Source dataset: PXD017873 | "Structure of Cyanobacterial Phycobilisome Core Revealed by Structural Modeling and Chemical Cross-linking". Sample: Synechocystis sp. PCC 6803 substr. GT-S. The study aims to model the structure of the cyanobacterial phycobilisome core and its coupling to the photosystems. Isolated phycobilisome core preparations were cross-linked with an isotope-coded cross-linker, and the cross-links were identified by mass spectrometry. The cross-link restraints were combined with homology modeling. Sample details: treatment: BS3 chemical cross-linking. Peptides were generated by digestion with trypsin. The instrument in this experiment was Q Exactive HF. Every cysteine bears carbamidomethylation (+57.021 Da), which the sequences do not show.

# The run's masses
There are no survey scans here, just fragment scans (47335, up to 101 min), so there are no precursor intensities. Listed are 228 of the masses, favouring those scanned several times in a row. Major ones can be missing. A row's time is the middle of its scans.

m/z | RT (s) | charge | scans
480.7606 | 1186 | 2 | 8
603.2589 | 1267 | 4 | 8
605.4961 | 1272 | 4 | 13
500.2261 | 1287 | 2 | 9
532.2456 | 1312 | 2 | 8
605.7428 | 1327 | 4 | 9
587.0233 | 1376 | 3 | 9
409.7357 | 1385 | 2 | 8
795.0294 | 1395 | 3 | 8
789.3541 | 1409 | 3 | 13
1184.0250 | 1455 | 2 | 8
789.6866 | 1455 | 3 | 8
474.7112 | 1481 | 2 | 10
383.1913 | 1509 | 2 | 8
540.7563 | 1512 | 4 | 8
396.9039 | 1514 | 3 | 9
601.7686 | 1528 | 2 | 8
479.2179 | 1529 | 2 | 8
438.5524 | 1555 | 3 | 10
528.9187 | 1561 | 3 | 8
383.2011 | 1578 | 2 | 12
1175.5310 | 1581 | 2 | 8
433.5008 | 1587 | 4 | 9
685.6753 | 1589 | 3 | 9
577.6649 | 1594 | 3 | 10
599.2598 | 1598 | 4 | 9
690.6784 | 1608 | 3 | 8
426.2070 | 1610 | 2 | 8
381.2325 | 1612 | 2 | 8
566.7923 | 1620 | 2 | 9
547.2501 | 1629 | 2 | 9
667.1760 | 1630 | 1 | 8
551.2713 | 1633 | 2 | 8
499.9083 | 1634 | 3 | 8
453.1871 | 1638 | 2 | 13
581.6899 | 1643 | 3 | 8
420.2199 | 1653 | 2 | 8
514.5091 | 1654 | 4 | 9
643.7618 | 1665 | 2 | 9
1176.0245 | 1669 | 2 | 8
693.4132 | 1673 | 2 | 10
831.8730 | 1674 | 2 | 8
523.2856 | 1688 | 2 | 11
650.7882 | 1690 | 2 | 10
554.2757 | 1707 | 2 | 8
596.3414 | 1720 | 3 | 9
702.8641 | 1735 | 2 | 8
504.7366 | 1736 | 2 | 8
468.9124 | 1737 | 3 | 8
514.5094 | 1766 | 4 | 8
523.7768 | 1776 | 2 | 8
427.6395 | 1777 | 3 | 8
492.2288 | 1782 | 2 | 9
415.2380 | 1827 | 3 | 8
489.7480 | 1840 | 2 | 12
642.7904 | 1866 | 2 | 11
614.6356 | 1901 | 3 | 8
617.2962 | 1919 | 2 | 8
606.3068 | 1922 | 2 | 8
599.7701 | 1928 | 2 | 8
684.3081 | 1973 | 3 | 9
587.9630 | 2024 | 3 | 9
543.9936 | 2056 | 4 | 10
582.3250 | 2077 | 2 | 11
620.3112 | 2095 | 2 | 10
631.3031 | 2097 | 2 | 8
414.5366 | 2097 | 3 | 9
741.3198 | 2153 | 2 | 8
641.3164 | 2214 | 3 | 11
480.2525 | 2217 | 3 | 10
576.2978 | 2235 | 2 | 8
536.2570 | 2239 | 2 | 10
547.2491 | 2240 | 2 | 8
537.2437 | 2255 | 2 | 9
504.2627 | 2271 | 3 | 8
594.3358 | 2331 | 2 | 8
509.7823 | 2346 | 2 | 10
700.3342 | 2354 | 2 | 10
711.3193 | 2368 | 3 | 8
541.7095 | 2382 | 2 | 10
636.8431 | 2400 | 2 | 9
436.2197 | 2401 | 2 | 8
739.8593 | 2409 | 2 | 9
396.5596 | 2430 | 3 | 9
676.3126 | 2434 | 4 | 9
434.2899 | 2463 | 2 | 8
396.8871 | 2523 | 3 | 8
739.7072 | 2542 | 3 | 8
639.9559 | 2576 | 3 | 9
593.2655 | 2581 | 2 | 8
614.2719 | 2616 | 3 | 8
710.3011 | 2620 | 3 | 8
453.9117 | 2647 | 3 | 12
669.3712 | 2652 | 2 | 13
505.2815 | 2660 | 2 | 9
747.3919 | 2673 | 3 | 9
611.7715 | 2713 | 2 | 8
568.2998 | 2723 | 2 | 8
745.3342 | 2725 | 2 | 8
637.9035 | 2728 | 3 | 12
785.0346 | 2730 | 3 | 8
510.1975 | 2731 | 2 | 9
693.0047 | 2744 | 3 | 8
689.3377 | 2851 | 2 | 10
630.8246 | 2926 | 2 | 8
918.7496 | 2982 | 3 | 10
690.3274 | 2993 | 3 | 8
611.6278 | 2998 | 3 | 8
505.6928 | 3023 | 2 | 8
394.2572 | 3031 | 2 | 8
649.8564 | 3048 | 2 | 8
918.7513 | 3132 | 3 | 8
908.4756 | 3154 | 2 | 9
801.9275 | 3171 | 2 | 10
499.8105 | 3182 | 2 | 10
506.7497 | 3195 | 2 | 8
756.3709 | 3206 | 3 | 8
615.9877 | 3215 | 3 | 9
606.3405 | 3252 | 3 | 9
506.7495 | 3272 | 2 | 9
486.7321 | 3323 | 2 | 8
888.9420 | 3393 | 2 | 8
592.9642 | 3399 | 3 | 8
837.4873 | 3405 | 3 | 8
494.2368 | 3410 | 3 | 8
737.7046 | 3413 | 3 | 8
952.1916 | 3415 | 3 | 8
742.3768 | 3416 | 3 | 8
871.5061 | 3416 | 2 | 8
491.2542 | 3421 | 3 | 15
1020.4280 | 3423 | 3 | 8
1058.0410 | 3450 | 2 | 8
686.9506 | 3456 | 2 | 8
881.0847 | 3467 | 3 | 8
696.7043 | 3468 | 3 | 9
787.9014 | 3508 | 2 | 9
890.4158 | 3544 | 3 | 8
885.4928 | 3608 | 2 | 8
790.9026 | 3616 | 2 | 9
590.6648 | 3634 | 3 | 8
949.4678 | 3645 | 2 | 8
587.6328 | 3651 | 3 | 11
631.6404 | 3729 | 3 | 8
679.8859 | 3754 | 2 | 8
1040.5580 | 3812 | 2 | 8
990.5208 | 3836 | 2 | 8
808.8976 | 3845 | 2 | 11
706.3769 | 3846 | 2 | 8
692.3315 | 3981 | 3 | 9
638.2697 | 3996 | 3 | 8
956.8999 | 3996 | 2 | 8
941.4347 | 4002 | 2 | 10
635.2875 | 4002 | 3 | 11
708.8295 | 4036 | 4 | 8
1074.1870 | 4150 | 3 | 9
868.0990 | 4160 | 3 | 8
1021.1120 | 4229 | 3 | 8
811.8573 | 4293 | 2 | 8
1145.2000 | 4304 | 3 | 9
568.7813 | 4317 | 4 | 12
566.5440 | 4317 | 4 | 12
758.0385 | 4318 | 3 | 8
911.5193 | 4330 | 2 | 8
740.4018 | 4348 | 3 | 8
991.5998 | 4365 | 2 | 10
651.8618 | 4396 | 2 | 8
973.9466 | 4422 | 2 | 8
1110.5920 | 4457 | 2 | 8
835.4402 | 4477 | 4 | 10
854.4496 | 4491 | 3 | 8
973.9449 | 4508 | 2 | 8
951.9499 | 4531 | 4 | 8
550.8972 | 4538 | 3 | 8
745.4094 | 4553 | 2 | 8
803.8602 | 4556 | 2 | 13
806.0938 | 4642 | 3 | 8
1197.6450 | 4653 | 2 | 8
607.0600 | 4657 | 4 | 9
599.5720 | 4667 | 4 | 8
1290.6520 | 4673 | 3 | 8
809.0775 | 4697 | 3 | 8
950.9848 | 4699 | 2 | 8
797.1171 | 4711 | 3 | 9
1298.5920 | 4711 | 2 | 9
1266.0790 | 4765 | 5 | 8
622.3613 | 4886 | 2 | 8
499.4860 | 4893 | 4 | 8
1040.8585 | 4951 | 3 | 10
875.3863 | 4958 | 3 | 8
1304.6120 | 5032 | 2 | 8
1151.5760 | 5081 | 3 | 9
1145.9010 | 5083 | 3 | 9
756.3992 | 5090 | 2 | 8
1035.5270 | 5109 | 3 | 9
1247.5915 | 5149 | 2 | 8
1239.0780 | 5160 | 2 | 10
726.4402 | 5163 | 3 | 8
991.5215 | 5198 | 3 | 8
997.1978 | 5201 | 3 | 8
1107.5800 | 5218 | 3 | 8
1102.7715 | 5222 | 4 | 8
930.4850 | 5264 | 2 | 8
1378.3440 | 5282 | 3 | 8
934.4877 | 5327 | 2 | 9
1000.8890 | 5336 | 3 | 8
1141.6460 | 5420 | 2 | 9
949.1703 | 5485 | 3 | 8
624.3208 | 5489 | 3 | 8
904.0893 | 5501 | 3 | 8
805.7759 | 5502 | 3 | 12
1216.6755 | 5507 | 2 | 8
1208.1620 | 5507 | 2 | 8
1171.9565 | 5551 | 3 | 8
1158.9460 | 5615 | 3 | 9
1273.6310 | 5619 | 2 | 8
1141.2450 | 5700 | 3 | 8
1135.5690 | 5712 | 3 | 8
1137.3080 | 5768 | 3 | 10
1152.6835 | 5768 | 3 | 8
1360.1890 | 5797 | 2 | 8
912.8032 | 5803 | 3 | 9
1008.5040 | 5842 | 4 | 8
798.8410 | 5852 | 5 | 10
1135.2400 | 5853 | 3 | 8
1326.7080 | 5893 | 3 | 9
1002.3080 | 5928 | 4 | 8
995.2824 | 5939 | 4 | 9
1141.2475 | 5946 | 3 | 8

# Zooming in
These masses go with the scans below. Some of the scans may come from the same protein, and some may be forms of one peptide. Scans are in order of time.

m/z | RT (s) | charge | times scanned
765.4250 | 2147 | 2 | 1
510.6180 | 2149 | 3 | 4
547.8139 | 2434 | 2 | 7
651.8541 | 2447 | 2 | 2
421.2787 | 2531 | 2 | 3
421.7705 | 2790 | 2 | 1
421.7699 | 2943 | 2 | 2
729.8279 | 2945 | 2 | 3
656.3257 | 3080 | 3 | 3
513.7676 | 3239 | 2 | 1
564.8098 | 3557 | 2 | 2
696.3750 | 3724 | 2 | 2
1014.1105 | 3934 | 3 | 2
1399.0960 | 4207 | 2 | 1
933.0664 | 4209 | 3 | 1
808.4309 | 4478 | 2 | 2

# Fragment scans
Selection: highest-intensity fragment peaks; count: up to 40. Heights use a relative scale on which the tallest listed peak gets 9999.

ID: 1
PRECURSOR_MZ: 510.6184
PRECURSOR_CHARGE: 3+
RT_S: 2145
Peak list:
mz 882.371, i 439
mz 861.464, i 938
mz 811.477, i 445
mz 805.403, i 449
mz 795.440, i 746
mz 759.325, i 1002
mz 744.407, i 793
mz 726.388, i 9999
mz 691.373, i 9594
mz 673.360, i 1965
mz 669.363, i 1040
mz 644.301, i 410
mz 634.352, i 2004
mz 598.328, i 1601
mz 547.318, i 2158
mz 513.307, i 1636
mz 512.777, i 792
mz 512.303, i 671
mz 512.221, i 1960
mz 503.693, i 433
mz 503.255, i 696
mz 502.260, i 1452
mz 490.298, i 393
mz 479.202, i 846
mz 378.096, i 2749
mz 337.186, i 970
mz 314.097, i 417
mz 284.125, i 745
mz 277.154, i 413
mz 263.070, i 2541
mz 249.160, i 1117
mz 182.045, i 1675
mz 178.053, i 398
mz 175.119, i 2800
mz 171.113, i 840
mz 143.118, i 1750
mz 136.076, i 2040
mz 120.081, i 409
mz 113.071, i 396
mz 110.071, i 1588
Hits: {"ARGEIAAGIGSGTTIR": 0.99}
Protein: Glucose-1-phosphate adenylyltransferase (glgC, P52415)
Explained peaks: {"726.388": "b8", "691.373": "y7", "175.119": "y1", "547.318": "y5", "634.352": "y6", "673.360": "y7-H2O", "143.118": "internal GI-CO", "598.328": "b6", "669.363": "b7", "337.186": "y7-H2O^2+", "171.113": "internal GI", "490.298": "y4"}

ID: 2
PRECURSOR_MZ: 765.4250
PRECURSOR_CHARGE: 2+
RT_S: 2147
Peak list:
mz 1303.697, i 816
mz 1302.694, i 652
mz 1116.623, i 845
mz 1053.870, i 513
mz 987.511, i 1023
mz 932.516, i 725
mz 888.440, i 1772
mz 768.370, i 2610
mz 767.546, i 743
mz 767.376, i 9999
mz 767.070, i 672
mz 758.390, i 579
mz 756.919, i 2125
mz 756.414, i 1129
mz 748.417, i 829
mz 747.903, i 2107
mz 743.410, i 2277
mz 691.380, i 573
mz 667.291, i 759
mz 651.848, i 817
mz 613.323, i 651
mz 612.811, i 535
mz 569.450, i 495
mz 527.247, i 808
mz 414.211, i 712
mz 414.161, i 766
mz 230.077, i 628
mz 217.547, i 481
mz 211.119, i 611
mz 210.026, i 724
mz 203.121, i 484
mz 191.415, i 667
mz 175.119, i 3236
Hits: {"ARGEIAAGIGSGTTIR": 0.90}
Protein: Glucose-1-phosphate adenylyltransferase (glgC, P52415)
Explained peaks: {"175.119": "y1", "756.919": "precursor-NH3^2+", "756.414": "precursor-H2O^2+", "1116.623": "y12", "651.848": "y14^2+", "1303.697": "y14 M+1", "932.516": "y10", "414.211": "b4", "1302.694": "y14", "613.323": "b14-NH3^2+", "211.119": "b2-NH3", "691.380": "y7", "612.811": "b14-H2O^2+"}

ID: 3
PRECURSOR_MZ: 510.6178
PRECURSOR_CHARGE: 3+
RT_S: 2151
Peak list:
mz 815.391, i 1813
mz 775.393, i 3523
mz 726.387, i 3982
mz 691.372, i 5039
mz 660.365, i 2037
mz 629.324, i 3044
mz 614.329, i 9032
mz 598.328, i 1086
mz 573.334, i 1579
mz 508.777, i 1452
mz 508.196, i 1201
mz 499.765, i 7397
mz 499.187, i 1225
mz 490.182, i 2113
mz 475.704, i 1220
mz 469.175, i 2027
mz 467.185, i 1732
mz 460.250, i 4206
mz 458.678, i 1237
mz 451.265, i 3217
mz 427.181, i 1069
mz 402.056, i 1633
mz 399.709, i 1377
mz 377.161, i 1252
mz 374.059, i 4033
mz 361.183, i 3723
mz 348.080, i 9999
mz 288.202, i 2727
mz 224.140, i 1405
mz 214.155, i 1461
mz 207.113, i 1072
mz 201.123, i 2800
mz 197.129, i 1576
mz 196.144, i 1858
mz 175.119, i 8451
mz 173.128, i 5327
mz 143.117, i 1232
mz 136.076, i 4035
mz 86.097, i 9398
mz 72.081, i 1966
The same precursor as scan 1 and at about the same time. Shared peaks include scan 1's b6, b8, y1 and y7.
Hits: {"ARGEIAAGIGSGTTIR": 0.90}
Protein: Glucose-1-phosphate adenylyltransferase (glgC, P52415)
Explained peaks: {"86.097": "immonium L/I", "175.119": "y1", "691.372": "y7", "726.387": "b8", "288.202": "y2", "598.328": "b6"}

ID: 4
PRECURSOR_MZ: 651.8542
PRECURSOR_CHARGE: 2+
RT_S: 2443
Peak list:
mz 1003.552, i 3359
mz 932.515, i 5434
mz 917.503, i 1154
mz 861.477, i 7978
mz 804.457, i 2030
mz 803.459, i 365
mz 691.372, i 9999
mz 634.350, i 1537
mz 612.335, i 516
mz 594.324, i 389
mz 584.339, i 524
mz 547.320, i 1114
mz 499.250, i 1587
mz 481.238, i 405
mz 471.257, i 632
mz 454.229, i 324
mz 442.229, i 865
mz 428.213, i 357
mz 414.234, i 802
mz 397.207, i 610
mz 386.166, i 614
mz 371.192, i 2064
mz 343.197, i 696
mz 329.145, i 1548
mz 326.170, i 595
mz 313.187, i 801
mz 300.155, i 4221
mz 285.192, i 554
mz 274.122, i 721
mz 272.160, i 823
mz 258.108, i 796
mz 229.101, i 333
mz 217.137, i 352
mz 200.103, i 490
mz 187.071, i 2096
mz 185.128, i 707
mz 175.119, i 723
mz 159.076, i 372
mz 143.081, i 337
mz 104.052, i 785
Compared with scan 3, the neutral mass is about 227.14 Da lighter. Shared peaks include scan 3's y1 and y7. Shifted by that mass: that scan's b6 to 371.192 (b4 here), b8 to 499.250 (b6 here).
Hits: {"GEIAAGIGSGTTIR": 0.99}
Protein: Glucose-1-phosphate adenylyltransferase (glgC, P52415)
Explained peaks: {"691.372": "y7", "861.477": "y9", "932.515": "y10", "300.155": "b3", "1003.552": "y11", "187.071": "b2", "371.192": "b4", "804.457": "y8", "499.250": "b6", "634.350": "y6", "547.320": "y5", "442.229": "b5", "272.160": "a3", "414.234": "a5", "313.187": "internal IAAG", "175.119": "y1", "185.128": "internal IA", "343.197": "a4", "471.257": "a6", "584.339": "a7", "612.335": "b7", "200.103": "internal AAG", "481.238": "b6-H2O", "594.324": "b7-H2O", "159.076": "a2", "143.081": "internal AA"}

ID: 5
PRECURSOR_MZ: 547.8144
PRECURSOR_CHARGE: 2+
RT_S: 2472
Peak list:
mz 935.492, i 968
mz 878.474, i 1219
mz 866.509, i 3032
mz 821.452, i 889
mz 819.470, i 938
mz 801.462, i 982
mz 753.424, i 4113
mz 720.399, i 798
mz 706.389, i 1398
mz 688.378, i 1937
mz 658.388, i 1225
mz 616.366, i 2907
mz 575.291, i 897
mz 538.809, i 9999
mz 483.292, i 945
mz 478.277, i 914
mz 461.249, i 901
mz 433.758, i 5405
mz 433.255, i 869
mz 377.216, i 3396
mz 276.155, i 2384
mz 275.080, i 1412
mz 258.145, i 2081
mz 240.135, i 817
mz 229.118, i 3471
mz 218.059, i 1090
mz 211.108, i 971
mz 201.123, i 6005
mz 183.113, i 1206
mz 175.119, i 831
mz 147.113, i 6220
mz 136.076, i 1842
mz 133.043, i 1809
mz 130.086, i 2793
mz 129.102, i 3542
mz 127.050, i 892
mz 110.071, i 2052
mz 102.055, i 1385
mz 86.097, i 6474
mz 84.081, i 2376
Hits: {"EVLHNLLEK": 0.99}
Protein: Glucose-1-phosphate adenylyltransferase (glgC, P52415)
Explained peaks: {"538.809": "precursor-H2O^2+", "86.097": "immonium L/I", "147.113": "y1", "201.123": "a2", "433.758": "y7^2+", "753.424": "y6", "129.102": "y1-H2O", "229.118": "b2", "377.216": "y6^2+", "866.509": "y7", "616.366": "y5", "130.086": "y1-NH3", "276.155": "y2", "84.081": "immonium K-NH3", "258.145": "y2-H2O", "110.071": "immonium H", "688.378": "b6-H2O", "706.389": "b6", "102.055": "a1", "801.462": "b7-H2O", "211.108": "b2-H2O", "483.292": "y8^2+", "819.470": "b7", "478.277": "internal LHNL", "461.249": "b4-H2O", "575.291": "b5-H2O", "240.135": "b4^2+"}

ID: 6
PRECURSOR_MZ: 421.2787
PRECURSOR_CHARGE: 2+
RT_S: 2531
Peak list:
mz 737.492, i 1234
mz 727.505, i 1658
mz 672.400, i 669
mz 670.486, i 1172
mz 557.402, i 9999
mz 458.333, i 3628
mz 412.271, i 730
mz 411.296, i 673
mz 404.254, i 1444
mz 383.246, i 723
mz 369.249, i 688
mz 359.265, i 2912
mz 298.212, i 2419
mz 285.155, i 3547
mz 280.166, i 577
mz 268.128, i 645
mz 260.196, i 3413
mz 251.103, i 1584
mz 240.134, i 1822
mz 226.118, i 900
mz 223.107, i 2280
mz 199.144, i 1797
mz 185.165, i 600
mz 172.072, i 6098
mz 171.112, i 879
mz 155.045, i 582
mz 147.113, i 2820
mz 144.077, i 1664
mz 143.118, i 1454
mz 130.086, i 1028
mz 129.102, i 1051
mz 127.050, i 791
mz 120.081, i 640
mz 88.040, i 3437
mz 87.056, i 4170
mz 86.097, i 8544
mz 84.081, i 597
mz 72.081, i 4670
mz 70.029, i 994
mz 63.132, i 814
Hits: {"NGIVVVIK": 0.99}
Protein: Glucose-1-phosphate adenylyltransferase (glgC, P52415)
Explained peaks: {"557.402": "y5", "86.097": "immonium L/I", "172.072": "b2", "72.081": "immonium V", "87.056": "a1", "458.333": "y4", "285.155": "b3", "260.196": "y2", "359.265": "y3", "147.113": "y1", "298.212": "internal VVV", "199.144": "internal VV", "144.077": "a2", "727.505": "y7", "143.118": "internal GI-CO", "670.486": "y6", "129.102": "y1-H2O", "130.086": "y1-NH3", "171.112": "internal GI", "412.271": "precursor-H2O^2+", "369.249": "internal GIVV", "411.296": "internal IVVV", "268.128": "b3-NH3", "84.081": "immonium K-NH3", "155.045": "b2-NH3"}

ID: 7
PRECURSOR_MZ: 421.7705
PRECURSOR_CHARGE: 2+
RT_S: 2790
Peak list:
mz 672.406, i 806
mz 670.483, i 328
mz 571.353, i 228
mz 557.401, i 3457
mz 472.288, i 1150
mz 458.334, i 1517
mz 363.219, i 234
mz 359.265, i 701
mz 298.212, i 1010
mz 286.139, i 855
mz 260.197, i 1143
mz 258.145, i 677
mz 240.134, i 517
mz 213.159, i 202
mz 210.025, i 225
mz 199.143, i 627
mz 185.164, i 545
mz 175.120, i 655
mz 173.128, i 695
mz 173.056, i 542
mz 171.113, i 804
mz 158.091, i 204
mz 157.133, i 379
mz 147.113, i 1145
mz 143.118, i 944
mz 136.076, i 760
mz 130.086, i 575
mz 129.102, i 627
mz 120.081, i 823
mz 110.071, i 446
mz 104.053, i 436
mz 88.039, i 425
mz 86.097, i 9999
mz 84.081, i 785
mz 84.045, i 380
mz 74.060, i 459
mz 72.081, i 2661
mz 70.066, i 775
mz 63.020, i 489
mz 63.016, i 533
Compared with scan 6, this peptide measures about 0.98 Da heavier. Recurring here: that scan's y1, y2, y3, y4, y5 and y6. Moved by the same mass: scan 6's b2 to 173.056, b3 to 286.139.
Hits: {"N(deam)GIVVVIK": 0.98}
Protein: Glucose-1-phosphate adenylyltransferase (glgC, P52415)
Explained peaks: {"86.097": "immonium L/I", "557.401": "y5", "72.081": "immonium V", "458.334": "y4", "147.113": "y1", "260.197": "y2", "298.212": "internal VVV", "143.118": "internal GI-CO", "286.139": "b3", "171.113": "internal GI", "84.081": "immonium K-NH3", "359.265": "y3", "258.145": "a3", "129.102": "y1-H2O", "199.143": "internal VV", "130.086": "y1-NH3", "185.164": "internal IV-CO", "173.056": "b2", "88.039": "a1", "670.483": "y6", "213.159": "internal IV"}

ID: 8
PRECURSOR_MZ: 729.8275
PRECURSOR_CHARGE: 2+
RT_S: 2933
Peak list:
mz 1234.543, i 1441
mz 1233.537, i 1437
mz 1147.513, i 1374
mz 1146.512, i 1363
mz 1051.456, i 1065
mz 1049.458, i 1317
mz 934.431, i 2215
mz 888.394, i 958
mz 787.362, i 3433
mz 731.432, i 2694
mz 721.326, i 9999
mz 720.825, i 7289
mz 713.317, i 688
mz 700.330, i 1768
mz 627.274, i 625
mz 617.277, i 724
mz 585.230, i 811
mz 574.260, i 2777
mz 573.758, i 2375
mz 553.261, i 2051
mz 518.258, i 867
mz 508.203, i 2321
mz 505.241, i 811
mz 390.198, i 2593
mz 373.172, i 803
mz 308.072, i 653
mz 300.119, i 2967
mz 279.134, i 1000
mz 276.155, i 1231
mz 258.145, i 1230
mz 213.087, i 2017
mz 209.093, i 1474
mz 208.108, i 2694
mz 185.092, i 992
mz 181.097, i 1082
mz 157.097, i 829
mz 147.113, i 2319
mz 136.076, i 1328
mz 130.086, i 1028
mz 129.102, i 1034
Hits: {"QPSPDFSFYNEK": 0.99}
Protein: Glucose-1-phosphate adenylyltransferase (glgC, P52415)
Explained peaks: {"721.326": "precursor-H2O^2+ M+1", "720.825": "precursor-H2O^2+", "787.362": "y6", "300.119": "internal SPD", "574.260": "y9^2+ M+1", "208.108": "b2-H2O", "390.198": "y3", "573.758": "y9^2+", "508.203": "b5-NH3", "147.113": "y1", "934.431": "y7", "553.261": "y4", "213.087": "internal PD", "700.330": "y5", "209.093": "b2-NH3", "1234.543": "y10 M+1", "1233.537": "y10", "1147.513": "y9 M+1", "1146.512": "y9", "136.076": "immonium Y", "1049.458": "y8", "276.155": "y2", "258.145": "y2-H2O", "1051.456": "b9-H2O", "129.102": "y1-H2O", "130.086": "y1-NH3", "185.092": "internal PS", "888.394": "b8-H2O", "157.097": "internal PS-CO", "373.172": "y3-NH3", "617.277": "y10^2+"}

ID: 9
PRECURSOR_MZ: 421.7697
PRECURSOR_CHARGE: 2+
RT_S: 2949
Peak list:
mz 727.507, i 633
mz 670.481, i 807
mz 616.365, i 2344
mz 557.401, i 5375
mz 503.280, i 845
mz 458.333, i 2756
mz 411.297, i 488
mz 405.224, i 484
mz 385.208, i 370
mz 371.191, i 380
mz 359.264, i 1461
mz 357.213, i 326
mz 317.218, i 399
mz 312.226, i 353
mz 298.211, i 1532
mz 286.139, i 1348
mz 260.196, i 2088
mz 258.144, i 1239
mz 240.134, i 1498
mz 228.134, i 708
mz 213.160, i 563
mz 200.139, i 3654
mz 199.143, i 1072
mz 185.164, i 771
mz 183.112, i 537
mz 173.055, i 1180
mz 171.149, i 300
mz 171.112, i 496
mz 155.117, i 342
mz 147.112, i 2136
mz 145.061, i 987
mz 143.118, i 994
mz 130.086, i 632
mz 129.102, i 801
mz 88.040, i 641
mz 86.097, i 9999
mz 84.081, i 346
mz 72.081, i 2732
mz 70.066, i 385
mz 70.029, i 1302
The same precursor as scan 7, but 3 min later. The peaks in common include that scan's b2, b3, y1, y2, y3, y4, y5 and y6.
Hits: {"N(deam)GIVVVIK": 0.99}
Protein: Glucose-1-phosphate adenylyltransferase (glgC, P52415)
Explained peaks: {"86.097": "immonium L/I", "557.401": "y5", "458.333": "y4", "72.081": "immonium V", "147.112": "y1", "260.196": "y2", "298.211": "internal VVV", "359.264": "y3", "286.139": "b3", "258.144": "a3", "173.055": "b2", "199.143": "internal VV", "143.118": "internal GI-CO", "145.061": "a2", "670.481": "y6", "129.102": "y1-H2O", "185.164": "internal IV-CO", "88.040": "a1", "727.507": "y7", "130.086": "y1-NH3", "213.160": "internal IV", "171.112": "internal GI", "411.297": "internal IVVV", "385.208": "b4", "312.226": "internal IVV", "84.081": "immonium K-NH3", "357.213": "a4", "171.149": "internal VV-CO"}

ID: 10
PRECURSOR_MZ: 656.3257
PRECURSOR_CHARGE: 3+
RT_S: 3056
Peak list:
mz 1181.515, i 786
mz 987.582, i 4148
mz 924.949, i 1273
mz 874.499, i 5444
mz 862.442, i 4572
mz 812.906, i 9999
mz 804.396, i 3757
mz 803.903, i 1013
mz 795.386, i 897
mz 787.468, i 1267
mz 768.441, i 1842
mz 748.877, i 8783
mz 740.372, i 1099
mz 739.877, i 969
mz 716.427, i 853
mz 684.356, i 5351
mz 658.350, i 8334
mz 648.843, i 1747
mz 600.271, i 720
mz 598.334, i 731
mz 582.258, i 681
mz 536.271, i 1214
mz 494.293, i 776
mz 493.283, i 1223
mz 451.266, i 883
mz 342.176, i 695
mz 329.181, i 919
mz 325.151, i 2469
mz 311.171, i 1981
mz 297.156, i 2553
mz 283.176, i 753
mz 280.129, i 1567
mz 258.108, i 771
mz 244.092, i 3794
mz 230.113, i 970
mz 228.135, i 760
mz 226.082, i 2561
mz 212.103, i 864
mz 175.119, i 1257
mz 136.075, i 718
Hits: {"ENVQEANREELGFYIR": 0.99}
Protein: Glucose-1-phosphate adenylyltransferase (glgC, P52415)
Explained peaks: {"812.906": "y13^2+", "748.877": "y12^2+", "684.356": "y11^2+", "862.442": "y14^2+", "244.092": "b2", "804.396": "y13-NH3^2+", "226.082": "b2-H2O", "325.151": "b3-H2O", "768.441": "y6", "648.843": "y10^2+", "175.119": "y1", "740.372": "y12-H2O^2+ M+1", "803.903": "y13-H2O^2+", "230.113": "internal QE-CO", "739.877": "y12-H2O^2+", "451.266": "y3", "1181.515": "b10-H2O", "258.108": "internal QE", "228.135": "internal VQ", "598.334": "y4", "136.075": "immonium Y", "342.176": "internal NVQ"}

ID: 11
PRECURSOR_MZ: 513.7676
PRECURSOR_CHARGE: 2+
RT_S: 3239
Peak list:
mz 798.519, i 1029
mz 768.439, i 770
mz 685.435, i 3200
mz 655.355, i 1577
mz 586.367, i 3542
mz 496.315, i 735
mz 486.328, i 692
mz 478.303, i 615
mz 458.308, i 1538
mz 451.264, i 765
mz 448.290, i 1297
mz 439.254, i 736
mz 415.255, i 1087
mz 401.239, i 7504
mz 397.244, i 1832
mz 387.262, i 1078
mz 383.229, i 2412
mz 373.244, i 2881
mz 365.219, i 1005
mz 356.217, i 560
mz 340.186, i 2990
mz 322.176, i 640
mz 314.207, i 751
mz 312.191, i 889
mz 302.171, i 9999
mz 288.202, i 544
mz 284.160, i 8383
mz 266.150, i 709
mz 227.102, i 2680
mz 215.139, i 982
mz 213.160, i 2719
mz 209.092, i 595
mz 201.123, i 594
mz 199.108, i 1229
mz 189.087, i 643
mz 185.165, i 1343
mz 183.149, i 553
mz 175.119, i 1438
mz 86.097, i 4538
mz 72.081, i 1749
Relative to scan 10, the neutral mass is about 940.43 Da lighter. Shared peaks include scan 10's y1, y3 and y6.
Hits: {"EELGFYIR": 0.90}
Protein: Glucose-1-phosphate adenylyltransferase (glgC, P52415)
Explained peaks: {"86.097": "immonium L/I", "655.355": "y5", "175.119": "y1", "768.439": "y6", "451.264": "y3", "288.202": "y2"}

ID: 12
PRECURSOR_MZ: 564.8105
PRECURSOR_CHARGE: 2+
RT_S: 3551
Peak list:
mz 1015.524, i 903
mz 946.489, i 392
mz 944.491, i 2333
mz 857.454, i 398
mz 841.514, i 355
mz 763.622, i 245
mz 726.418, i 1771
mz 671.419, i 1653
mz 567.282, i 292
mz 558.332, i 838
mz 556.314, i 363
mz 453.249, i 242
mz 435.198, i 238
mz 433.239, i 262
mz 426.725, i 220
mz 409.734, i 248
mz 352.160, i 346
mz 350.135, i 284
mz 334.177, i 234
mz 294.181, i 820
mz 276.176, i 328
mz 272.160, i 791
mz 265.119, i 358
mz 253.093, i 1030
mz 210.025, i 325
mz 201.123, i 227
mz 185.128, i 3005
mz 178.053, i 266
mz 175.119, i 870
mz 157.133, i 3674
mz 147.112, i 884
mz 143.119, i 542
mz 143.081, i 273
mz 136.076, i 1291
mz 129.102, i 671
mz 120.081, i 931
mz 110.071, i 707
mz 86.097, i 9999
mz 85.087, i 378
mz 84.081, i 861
Hits: {"IASMGIYVFK": 0.99}
Protein: Glucose-1-phosphate adenylyltransferase (glgC, P52415)
Explained peaks: {"86.097": "immonium L/I", "157.133": "a2", "185.128": "b2", "944.491": "y8", "726.418": "y6", "136.076": "immonium Y", "120.081": "immonium F", "1015.524": "y9", "147.112": "y1", "84.081": "immonium K-NH3", "294.181": "y2", "272.160": "b3", "129.102": "y1-H2O", "857.454": "y7", "556.314": "y4", "334.177": "internal GIY"}

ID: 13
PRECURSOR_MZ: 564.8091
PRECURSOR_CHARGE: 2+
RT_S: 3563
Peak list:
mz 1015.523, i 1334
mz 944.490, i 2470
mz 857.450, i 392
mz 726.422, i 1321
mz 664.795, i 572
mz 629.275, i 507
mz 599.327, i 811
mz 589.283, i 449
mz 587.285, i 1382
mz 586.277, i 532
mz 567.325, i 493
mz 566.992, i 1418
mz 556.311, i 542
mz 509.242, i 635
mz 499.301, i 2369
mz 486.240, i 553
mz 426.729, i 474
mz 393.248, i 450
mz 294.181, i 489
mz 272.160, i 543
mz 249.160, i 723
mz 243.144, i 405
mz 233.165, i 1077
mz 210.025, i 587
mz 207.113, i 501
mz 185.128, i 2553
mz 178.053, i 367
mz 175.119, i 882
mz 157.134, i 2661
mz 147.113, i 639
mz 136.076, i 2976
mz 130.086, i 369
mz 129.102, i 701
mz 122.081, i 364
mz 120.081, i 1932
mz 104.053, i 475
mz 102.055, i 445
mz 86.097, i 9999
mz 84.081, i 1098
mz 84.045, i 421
Same precursor as scan 12 and at about the same time. The peaks in common include that scan's b3, y1, y2, y4, y6, y7, y8 and y9.
Hits: {"IASMGIYVFK": 0.99}
Protein: Glucose-1-phosphate adenylyltransferase (glgC, P52415)
Explained peaks: {"86.097": "immonium L/I", "136.076": "immonium Y", "157.134": "a2", "185.128": "b2", "944.490": "y8", "120.081": "immonium F", "1015.523": "y9", "726.422": "y6", "84.081": "immonium K-NH3", "129.102": "y1-H2O", "147.113": "y1", "272.160": "b3", "556.311": "y4", "294.181": "y2", "104.053": "immonium M", "393.248": "y3", "857.450": "y7", "130.086": "y1-NH3"}

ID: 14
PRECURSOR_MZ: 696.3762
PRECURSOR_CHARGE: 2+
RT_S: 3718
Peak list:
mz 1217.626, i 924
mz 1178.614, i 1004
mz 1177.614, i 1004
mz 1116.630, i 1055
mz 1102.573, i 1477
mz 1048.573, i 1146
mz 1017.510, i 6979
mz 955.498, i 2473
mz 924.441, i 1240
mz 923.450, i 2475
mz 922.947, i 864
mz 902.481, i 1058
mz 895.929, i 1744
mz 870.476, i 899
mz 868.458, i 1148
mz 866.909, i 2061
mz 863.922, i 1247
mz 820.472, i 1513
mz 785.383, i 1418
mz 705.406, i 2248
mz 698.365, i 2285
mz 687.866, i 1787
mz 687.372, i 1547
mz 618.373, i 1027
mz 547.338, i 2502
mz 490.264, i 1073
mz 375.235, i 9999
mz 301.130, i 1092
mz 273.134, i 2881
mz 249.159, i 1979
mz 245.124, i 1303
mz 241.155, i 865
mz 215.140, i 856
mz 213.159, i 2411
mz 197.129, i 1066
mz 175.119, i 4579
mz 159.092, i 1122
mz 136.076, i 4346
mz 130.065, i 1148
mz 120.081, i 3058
Hits: {"LTEDLQQYLLR": 0.90}
Protein: MoxR protein (moxR, Q55419)
Explained peaks: {"175.119": "y1", "136.076": "immonium Y", "687.866": "precursor-NH3^2+", "687.372": "precursor-H2O^2+", "820.472": "y6", "1048.573": "y8", "197.129": "b2-H2O", "1178.614": "y9 M+1", "1177.614": "y9", "1217.626": "b10", "215.140": "b2"}

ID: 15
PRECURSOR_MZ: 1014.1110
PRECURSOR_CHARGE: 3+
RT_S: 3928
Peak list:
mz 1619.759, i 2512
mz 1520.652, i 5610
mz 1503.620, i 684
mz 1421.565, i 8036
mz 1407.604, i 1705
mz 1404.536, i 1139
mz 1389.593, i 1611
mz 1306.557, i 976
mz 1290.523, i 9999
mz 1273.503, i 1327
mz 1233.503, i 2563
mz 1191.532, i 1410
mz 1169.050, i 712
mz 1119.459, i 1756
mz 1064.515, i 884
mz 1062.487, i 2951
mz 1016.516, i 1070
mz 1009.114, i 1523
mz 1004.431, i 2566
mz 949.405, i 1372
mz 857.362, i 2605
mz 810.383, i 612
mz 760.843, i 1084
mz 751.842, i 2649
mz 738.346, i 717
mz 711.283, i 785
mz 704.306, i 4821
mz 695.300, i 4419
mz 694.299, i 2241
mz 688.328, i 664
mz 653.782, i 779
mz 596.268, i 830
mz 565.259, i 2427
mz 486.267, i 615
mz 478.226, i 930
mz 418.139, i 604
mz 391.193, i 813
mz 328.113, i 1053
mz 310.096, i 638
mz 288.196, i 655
Hits: {"SRIESDCTIEDTLVMGNDFYESSSER": 0.99}
Protein: Glucose-1-phosphate adenylyltransferase (glgC, P52415)
Explained peaks: {"1290.523": "y11", "1421.565": "y12", "1520.652": "precursor^2+", "704.306": "b12^2+", "695.300": "b12-H2O^2+", "1062.487": "b9", "751.842": "b13-H2O^2+", "857.362": "y7", "1004.431": "y8", "1233.503": "y10", "1619.759": "b14", "565.259": "y5", "694.299": "y6", "1119.459": "y9", "1407.604": "b12", "1389.593": "b12-H2O", "1191.532": "b10", "949.405": "b8", "1273.503": "y11-NH3", "1404.536": "y12-NH3", "760.843": "b13^2+", "1306.557": "b11", "478.226": "y4", "596.268": "b10^2+", "391.193": "y3", "711.283": "y12^2+", "653.782": "b11^2+", "688.328": "b6", "486.267": "b4", "810.383": "b14^2+", "418.139": "internal MGND"}

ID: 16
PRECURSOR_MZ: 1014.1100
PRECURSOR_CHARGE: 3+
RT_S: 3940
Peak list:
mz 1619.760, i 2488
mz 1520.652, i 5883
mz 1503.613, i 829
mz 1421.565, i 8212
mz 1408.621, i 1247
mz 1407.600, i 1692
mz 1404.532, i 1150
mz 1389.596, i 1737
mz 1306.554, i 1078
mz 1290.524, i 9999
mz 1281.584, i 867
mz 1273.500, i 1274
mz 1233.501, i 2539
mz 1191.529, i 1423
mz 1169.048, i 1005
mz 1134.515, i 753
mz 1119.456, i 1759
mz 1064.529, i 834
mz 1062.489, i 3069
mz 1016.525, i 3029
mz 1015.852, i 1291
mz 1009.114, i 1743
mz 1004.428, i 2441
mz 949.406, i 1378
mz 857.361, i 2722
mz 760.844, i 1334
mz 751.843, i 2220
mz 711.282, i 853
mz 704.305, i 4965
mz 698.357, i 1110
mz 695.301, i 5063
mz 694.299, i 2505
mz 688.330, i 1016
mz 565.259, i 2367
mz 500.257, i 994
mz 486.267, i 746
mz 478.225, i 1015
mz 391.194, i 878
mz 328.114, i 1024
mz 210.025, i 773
The same precursor as scan 15 and at about the same time. Shared peaks include that scan's y6, y7, y8, y9, y10, y11, y12 and y12^2+.
Hits: {"SRIESDCTIEDTLVMGNDFYESSSER": 0.99}
Protein: Glucose-1-phosphate adenylyltransferase (glgC, P52415)
Explained peaks: {"1290.524": "y11", "1421.565": "y12", "1520.652": "precursor^2+", "695.301": "b12-H2O^2+", "704.305": "b12^2+", "1062.489": "b9", "857.361": "y7", "1233.501": "y10", "694.299": "y6", "1619.760": "b14", "1004.428": "y8", "565.259": "y5", "751.843": "b13-H2O^2+", "1119.456": "y9", "1389.596": "b12-H2O", "1407.600": "b12", "1191.529": "b10", "949.406": "b8", "760.844": "b13^2+", "1273.500": "y11-NH3", "1404.532": "y12-NH3", "1306.554": "b11", "688.330": "b6", "478.225": "y4", "391.194": "y3", "711.282": "y12^2+", "1503.613": "y13-NH3", "486.267": "b4"}

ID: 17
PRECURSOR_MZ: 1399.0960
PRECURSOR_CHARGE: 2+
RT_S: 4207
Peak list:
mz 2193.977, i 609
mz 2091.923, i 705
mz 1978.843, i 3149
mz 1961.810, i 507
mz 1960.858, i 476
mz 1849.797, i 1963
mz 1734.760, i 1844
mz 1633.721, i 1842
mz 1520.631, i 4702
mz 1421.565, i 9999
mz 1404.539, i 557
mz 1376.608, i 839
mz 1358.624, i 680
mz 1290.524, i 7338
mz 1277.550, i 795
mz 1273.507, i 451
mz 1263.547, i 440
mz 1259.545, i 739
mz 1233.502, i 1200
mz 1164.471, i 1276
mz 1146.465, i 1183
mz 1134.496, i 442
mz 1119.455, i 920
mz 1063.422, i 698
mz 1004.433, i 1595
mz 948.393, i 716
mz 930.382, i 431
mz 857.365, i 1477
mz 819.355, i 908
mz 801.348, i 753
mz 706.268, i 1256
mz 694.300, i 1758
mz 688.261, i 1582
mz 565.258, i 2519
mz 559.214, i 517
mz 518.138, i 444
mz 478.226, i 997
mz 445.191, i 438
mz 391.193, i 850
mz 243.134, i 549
Relative to scan 16, this peptide measures about 243.13 Da lighter. Shared peaks include that scan's y5, y6, y7, y8, y9, y10, y11 and y12. Shifted by that mass: that scan's b4 to 243.134 (b2 here), b6 to 445.191 (b4 here), b8 to 706.268 (b6 here), b9 to 819.355 (b7 here), b10 to 948.393 (b8 here).
Hits: {"IESDCTIEDTLVMGNDFYESSSER": 0.99}
Protein: Glucose-1-phosphate adenylyltransferase (glgC, P52415)
Explained peaks: {"1421.565": "y12", "1290.524": "y11", "1520.631": "y13", "1978.843": "y17", "565.258": "y5", "1849.797": "y16", "1734.760": "y15", "1633.721": "y14", "694.300": "y6", "1004.433": "y8", "688.261": "b6-H2O", "857.365": "y7", "1164.471": "b10", "706.268": "b6", "1233.502": "y10", "1146.465": "b10-H2O", "478.226": "y4", "1119.455": "y9", "819.355": "b7", "391.193": "y3", "1277.550": "b11", "801.348": "b7-H2O", "1259.545": "b11-H2O", "948.393": "b8", "2091.923": "y18", "1063.422": "b9", "1358.624": "b12-H2O", "1404.539": "y12-NH3", "243.134": "b2", "1961.810": "y17-NH3", "1273.507": "y11-NH3", "445.191": "b4", "930.382": "b8-H2O"}

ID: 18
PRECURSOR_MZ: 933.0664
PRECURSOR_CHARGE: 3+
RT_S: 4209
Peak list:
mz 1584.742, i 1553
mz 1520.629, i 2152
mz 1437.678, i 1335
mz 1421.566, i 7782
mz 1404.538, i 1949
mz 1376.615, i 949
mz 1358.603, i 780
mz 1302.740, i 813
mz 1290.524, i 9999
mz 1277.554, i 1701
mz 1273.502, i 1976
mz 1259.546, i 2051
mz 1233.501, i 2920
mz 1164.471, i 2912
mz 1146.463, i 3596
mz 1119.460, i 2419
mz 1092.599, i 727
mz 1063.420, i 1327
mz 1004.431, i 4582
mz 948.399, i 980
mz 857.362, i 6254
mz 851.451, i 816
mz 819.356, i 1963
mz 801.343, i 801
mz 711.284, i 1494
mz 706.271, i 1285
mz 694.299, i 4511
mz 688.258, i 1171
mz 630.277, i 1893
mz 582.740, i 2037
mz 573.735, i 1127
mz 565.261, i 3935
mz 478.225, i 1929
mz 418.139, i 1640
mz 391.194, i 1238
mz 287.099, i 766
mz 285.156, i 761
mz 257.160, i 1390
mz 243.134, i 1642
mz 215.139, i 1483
Same neutral mass as scan 17, at another charge and at about the same time. Shared peaks include that scan's y6, y7, y8, y9, y10, y11, y12 and y13.
Hits: {"IESDCTIEDTLVMGNDFYESSSER": 0.99}
Protein: Glucose-1-phosphate adenylyltransferase (glgC, P52415)
Explained peaks: {"1290.524": "y11", "1421.566": "y12", "857.362": "y7", "1004.431": "y8", "694.299": "y6", "565.261": "y5", "1146.463": "b10-H2O", "1233.501": "y10", "1164.471": "b10", "1119.460": "y9", "1520.629": "y13", "1259.546": "b11-H2O", "1273.502": "y11-NH3", "819.356": "b7", "1404.538": "y12-NH3", "478.225": "y4", "1277.554": "b11", "243.134": "b2", "418.139": "internal MGND", "711.284": "y12^2+", "215.139": "a2", "1063.420": "b9", "706.271": "b6", "391.194": "y3", "688.258": "b6-H2O", "948.399": "b8", "1376.615": "b12", "801.343": "b7-H2O", "1358.603": "b12-H2O", "287.099": "internal GND"}

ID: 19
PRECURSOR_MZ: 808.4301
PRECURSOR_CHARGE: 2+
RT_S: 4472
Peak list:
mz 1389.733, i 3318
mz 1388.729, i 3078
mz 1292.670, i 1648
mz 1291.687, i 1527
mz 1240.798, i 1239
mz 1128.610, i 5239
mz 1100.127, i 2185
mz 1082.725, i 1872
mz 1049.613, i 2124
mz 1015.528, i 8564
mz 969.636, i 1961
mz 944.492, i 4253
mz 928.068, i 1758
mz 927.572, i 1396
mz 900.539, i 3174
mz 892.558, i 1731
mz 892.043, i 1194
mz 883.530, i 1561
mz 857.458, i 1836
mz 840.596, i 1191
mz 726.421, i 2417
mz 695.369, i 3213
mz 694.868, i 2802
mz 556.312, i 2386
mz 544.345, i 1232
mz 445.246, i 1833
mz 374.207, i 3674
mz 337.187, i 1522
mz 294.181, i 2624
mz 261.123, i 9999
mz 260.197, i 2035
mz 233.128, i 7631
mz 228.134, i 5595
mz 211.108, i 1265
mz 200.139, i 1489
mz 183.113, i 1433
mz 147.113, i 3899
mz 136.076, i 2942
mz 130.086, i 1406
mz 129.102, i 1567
Relative to scan 12, this peptide measures about 487.24 Da heavier. The peaks in common include scan 12's y1, y2, y4, y6, y7, y8 and y9.
Hits: {"LNPYIASMGIYVFK": 0.99}
Protein: Glucose-1-phosphate adenylyltransferase (glgC, P52415)
Explained peaks: {"261.123": "internal PY", "1015.528": "y9", "233.128": "internal PY-CO", "228.134": "b2", "1128.610": "y10", "944.492": "y8", "147.113": "y1", "374.207": "internal PYI", "1389.733": "y12 M+1", "695.369": "y12^2+ M+1", "1388.729": "y12", "136.076": "immonium Y", "694.868": "y12^2+", "294.181": "y2", "726.421": "y6", "556.312": "y4", "857.458": "y7", "445.246": "internal PYIA", "129.102": "y1-H2O", "1291.687": "y11", "200.139": "a2", "130.086": "y1-NH3", "211.108": "b2-NH3"}

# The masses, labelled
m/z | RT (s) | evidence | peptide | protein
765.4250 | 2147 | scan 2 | ARGEIAAGIGSGTTIR | glgC
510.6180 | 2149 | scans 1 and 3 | ARGEIAAGIGSGTTIR | glgC
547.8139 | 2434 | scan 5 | EVLHNLLEK | glgC
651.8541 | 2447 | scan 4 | GEIAAGIGSGTTIR | glgC
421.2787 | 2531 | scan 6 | NGIVVVIK | glgC
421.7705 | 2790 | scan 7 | N(deam)GIVVVIK | glgC
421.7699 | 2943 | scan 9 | N(deam)GIVVVIK | glgC
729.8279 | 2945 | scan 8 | QPSPDFSFYNEK | glgC
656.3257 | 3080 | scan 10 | ENVQEANREELGFYIR | glgC
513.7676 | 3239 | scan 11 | EELGFYIR | glgC
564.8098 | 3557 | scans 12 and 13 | IASMGIYVFK | glgC
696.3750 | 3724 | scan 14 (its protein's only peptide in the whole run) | LTEDLQQYLLR | moxR (rests on one peptide)
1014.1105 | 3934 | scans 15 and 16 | SRIESDCTIEDTLVMGNDFYESSSER | glgC
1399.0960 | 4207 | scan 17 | IESDCTIEDTLVMGNDFYESSSER | glgC
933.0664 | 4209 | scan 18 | IESDCTIEDTLVMGNDFYESSSER | glgC
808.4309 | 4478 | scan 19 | LNPYIASMGIYVFK | glgC

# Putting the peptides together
- Scans 1, 2, 3, 4, 5, 6, 7, 8, 9, 10, 11, 12, 13, 15, 16, 17, 18 and 19: 11 peptides of Glucose-1-phosphate adenylyltransferase (glgC, P52415). These scans cover residues 213-226, 228-236, 285-296, 341-366, 371-386 and 406-429 of its 439 residues.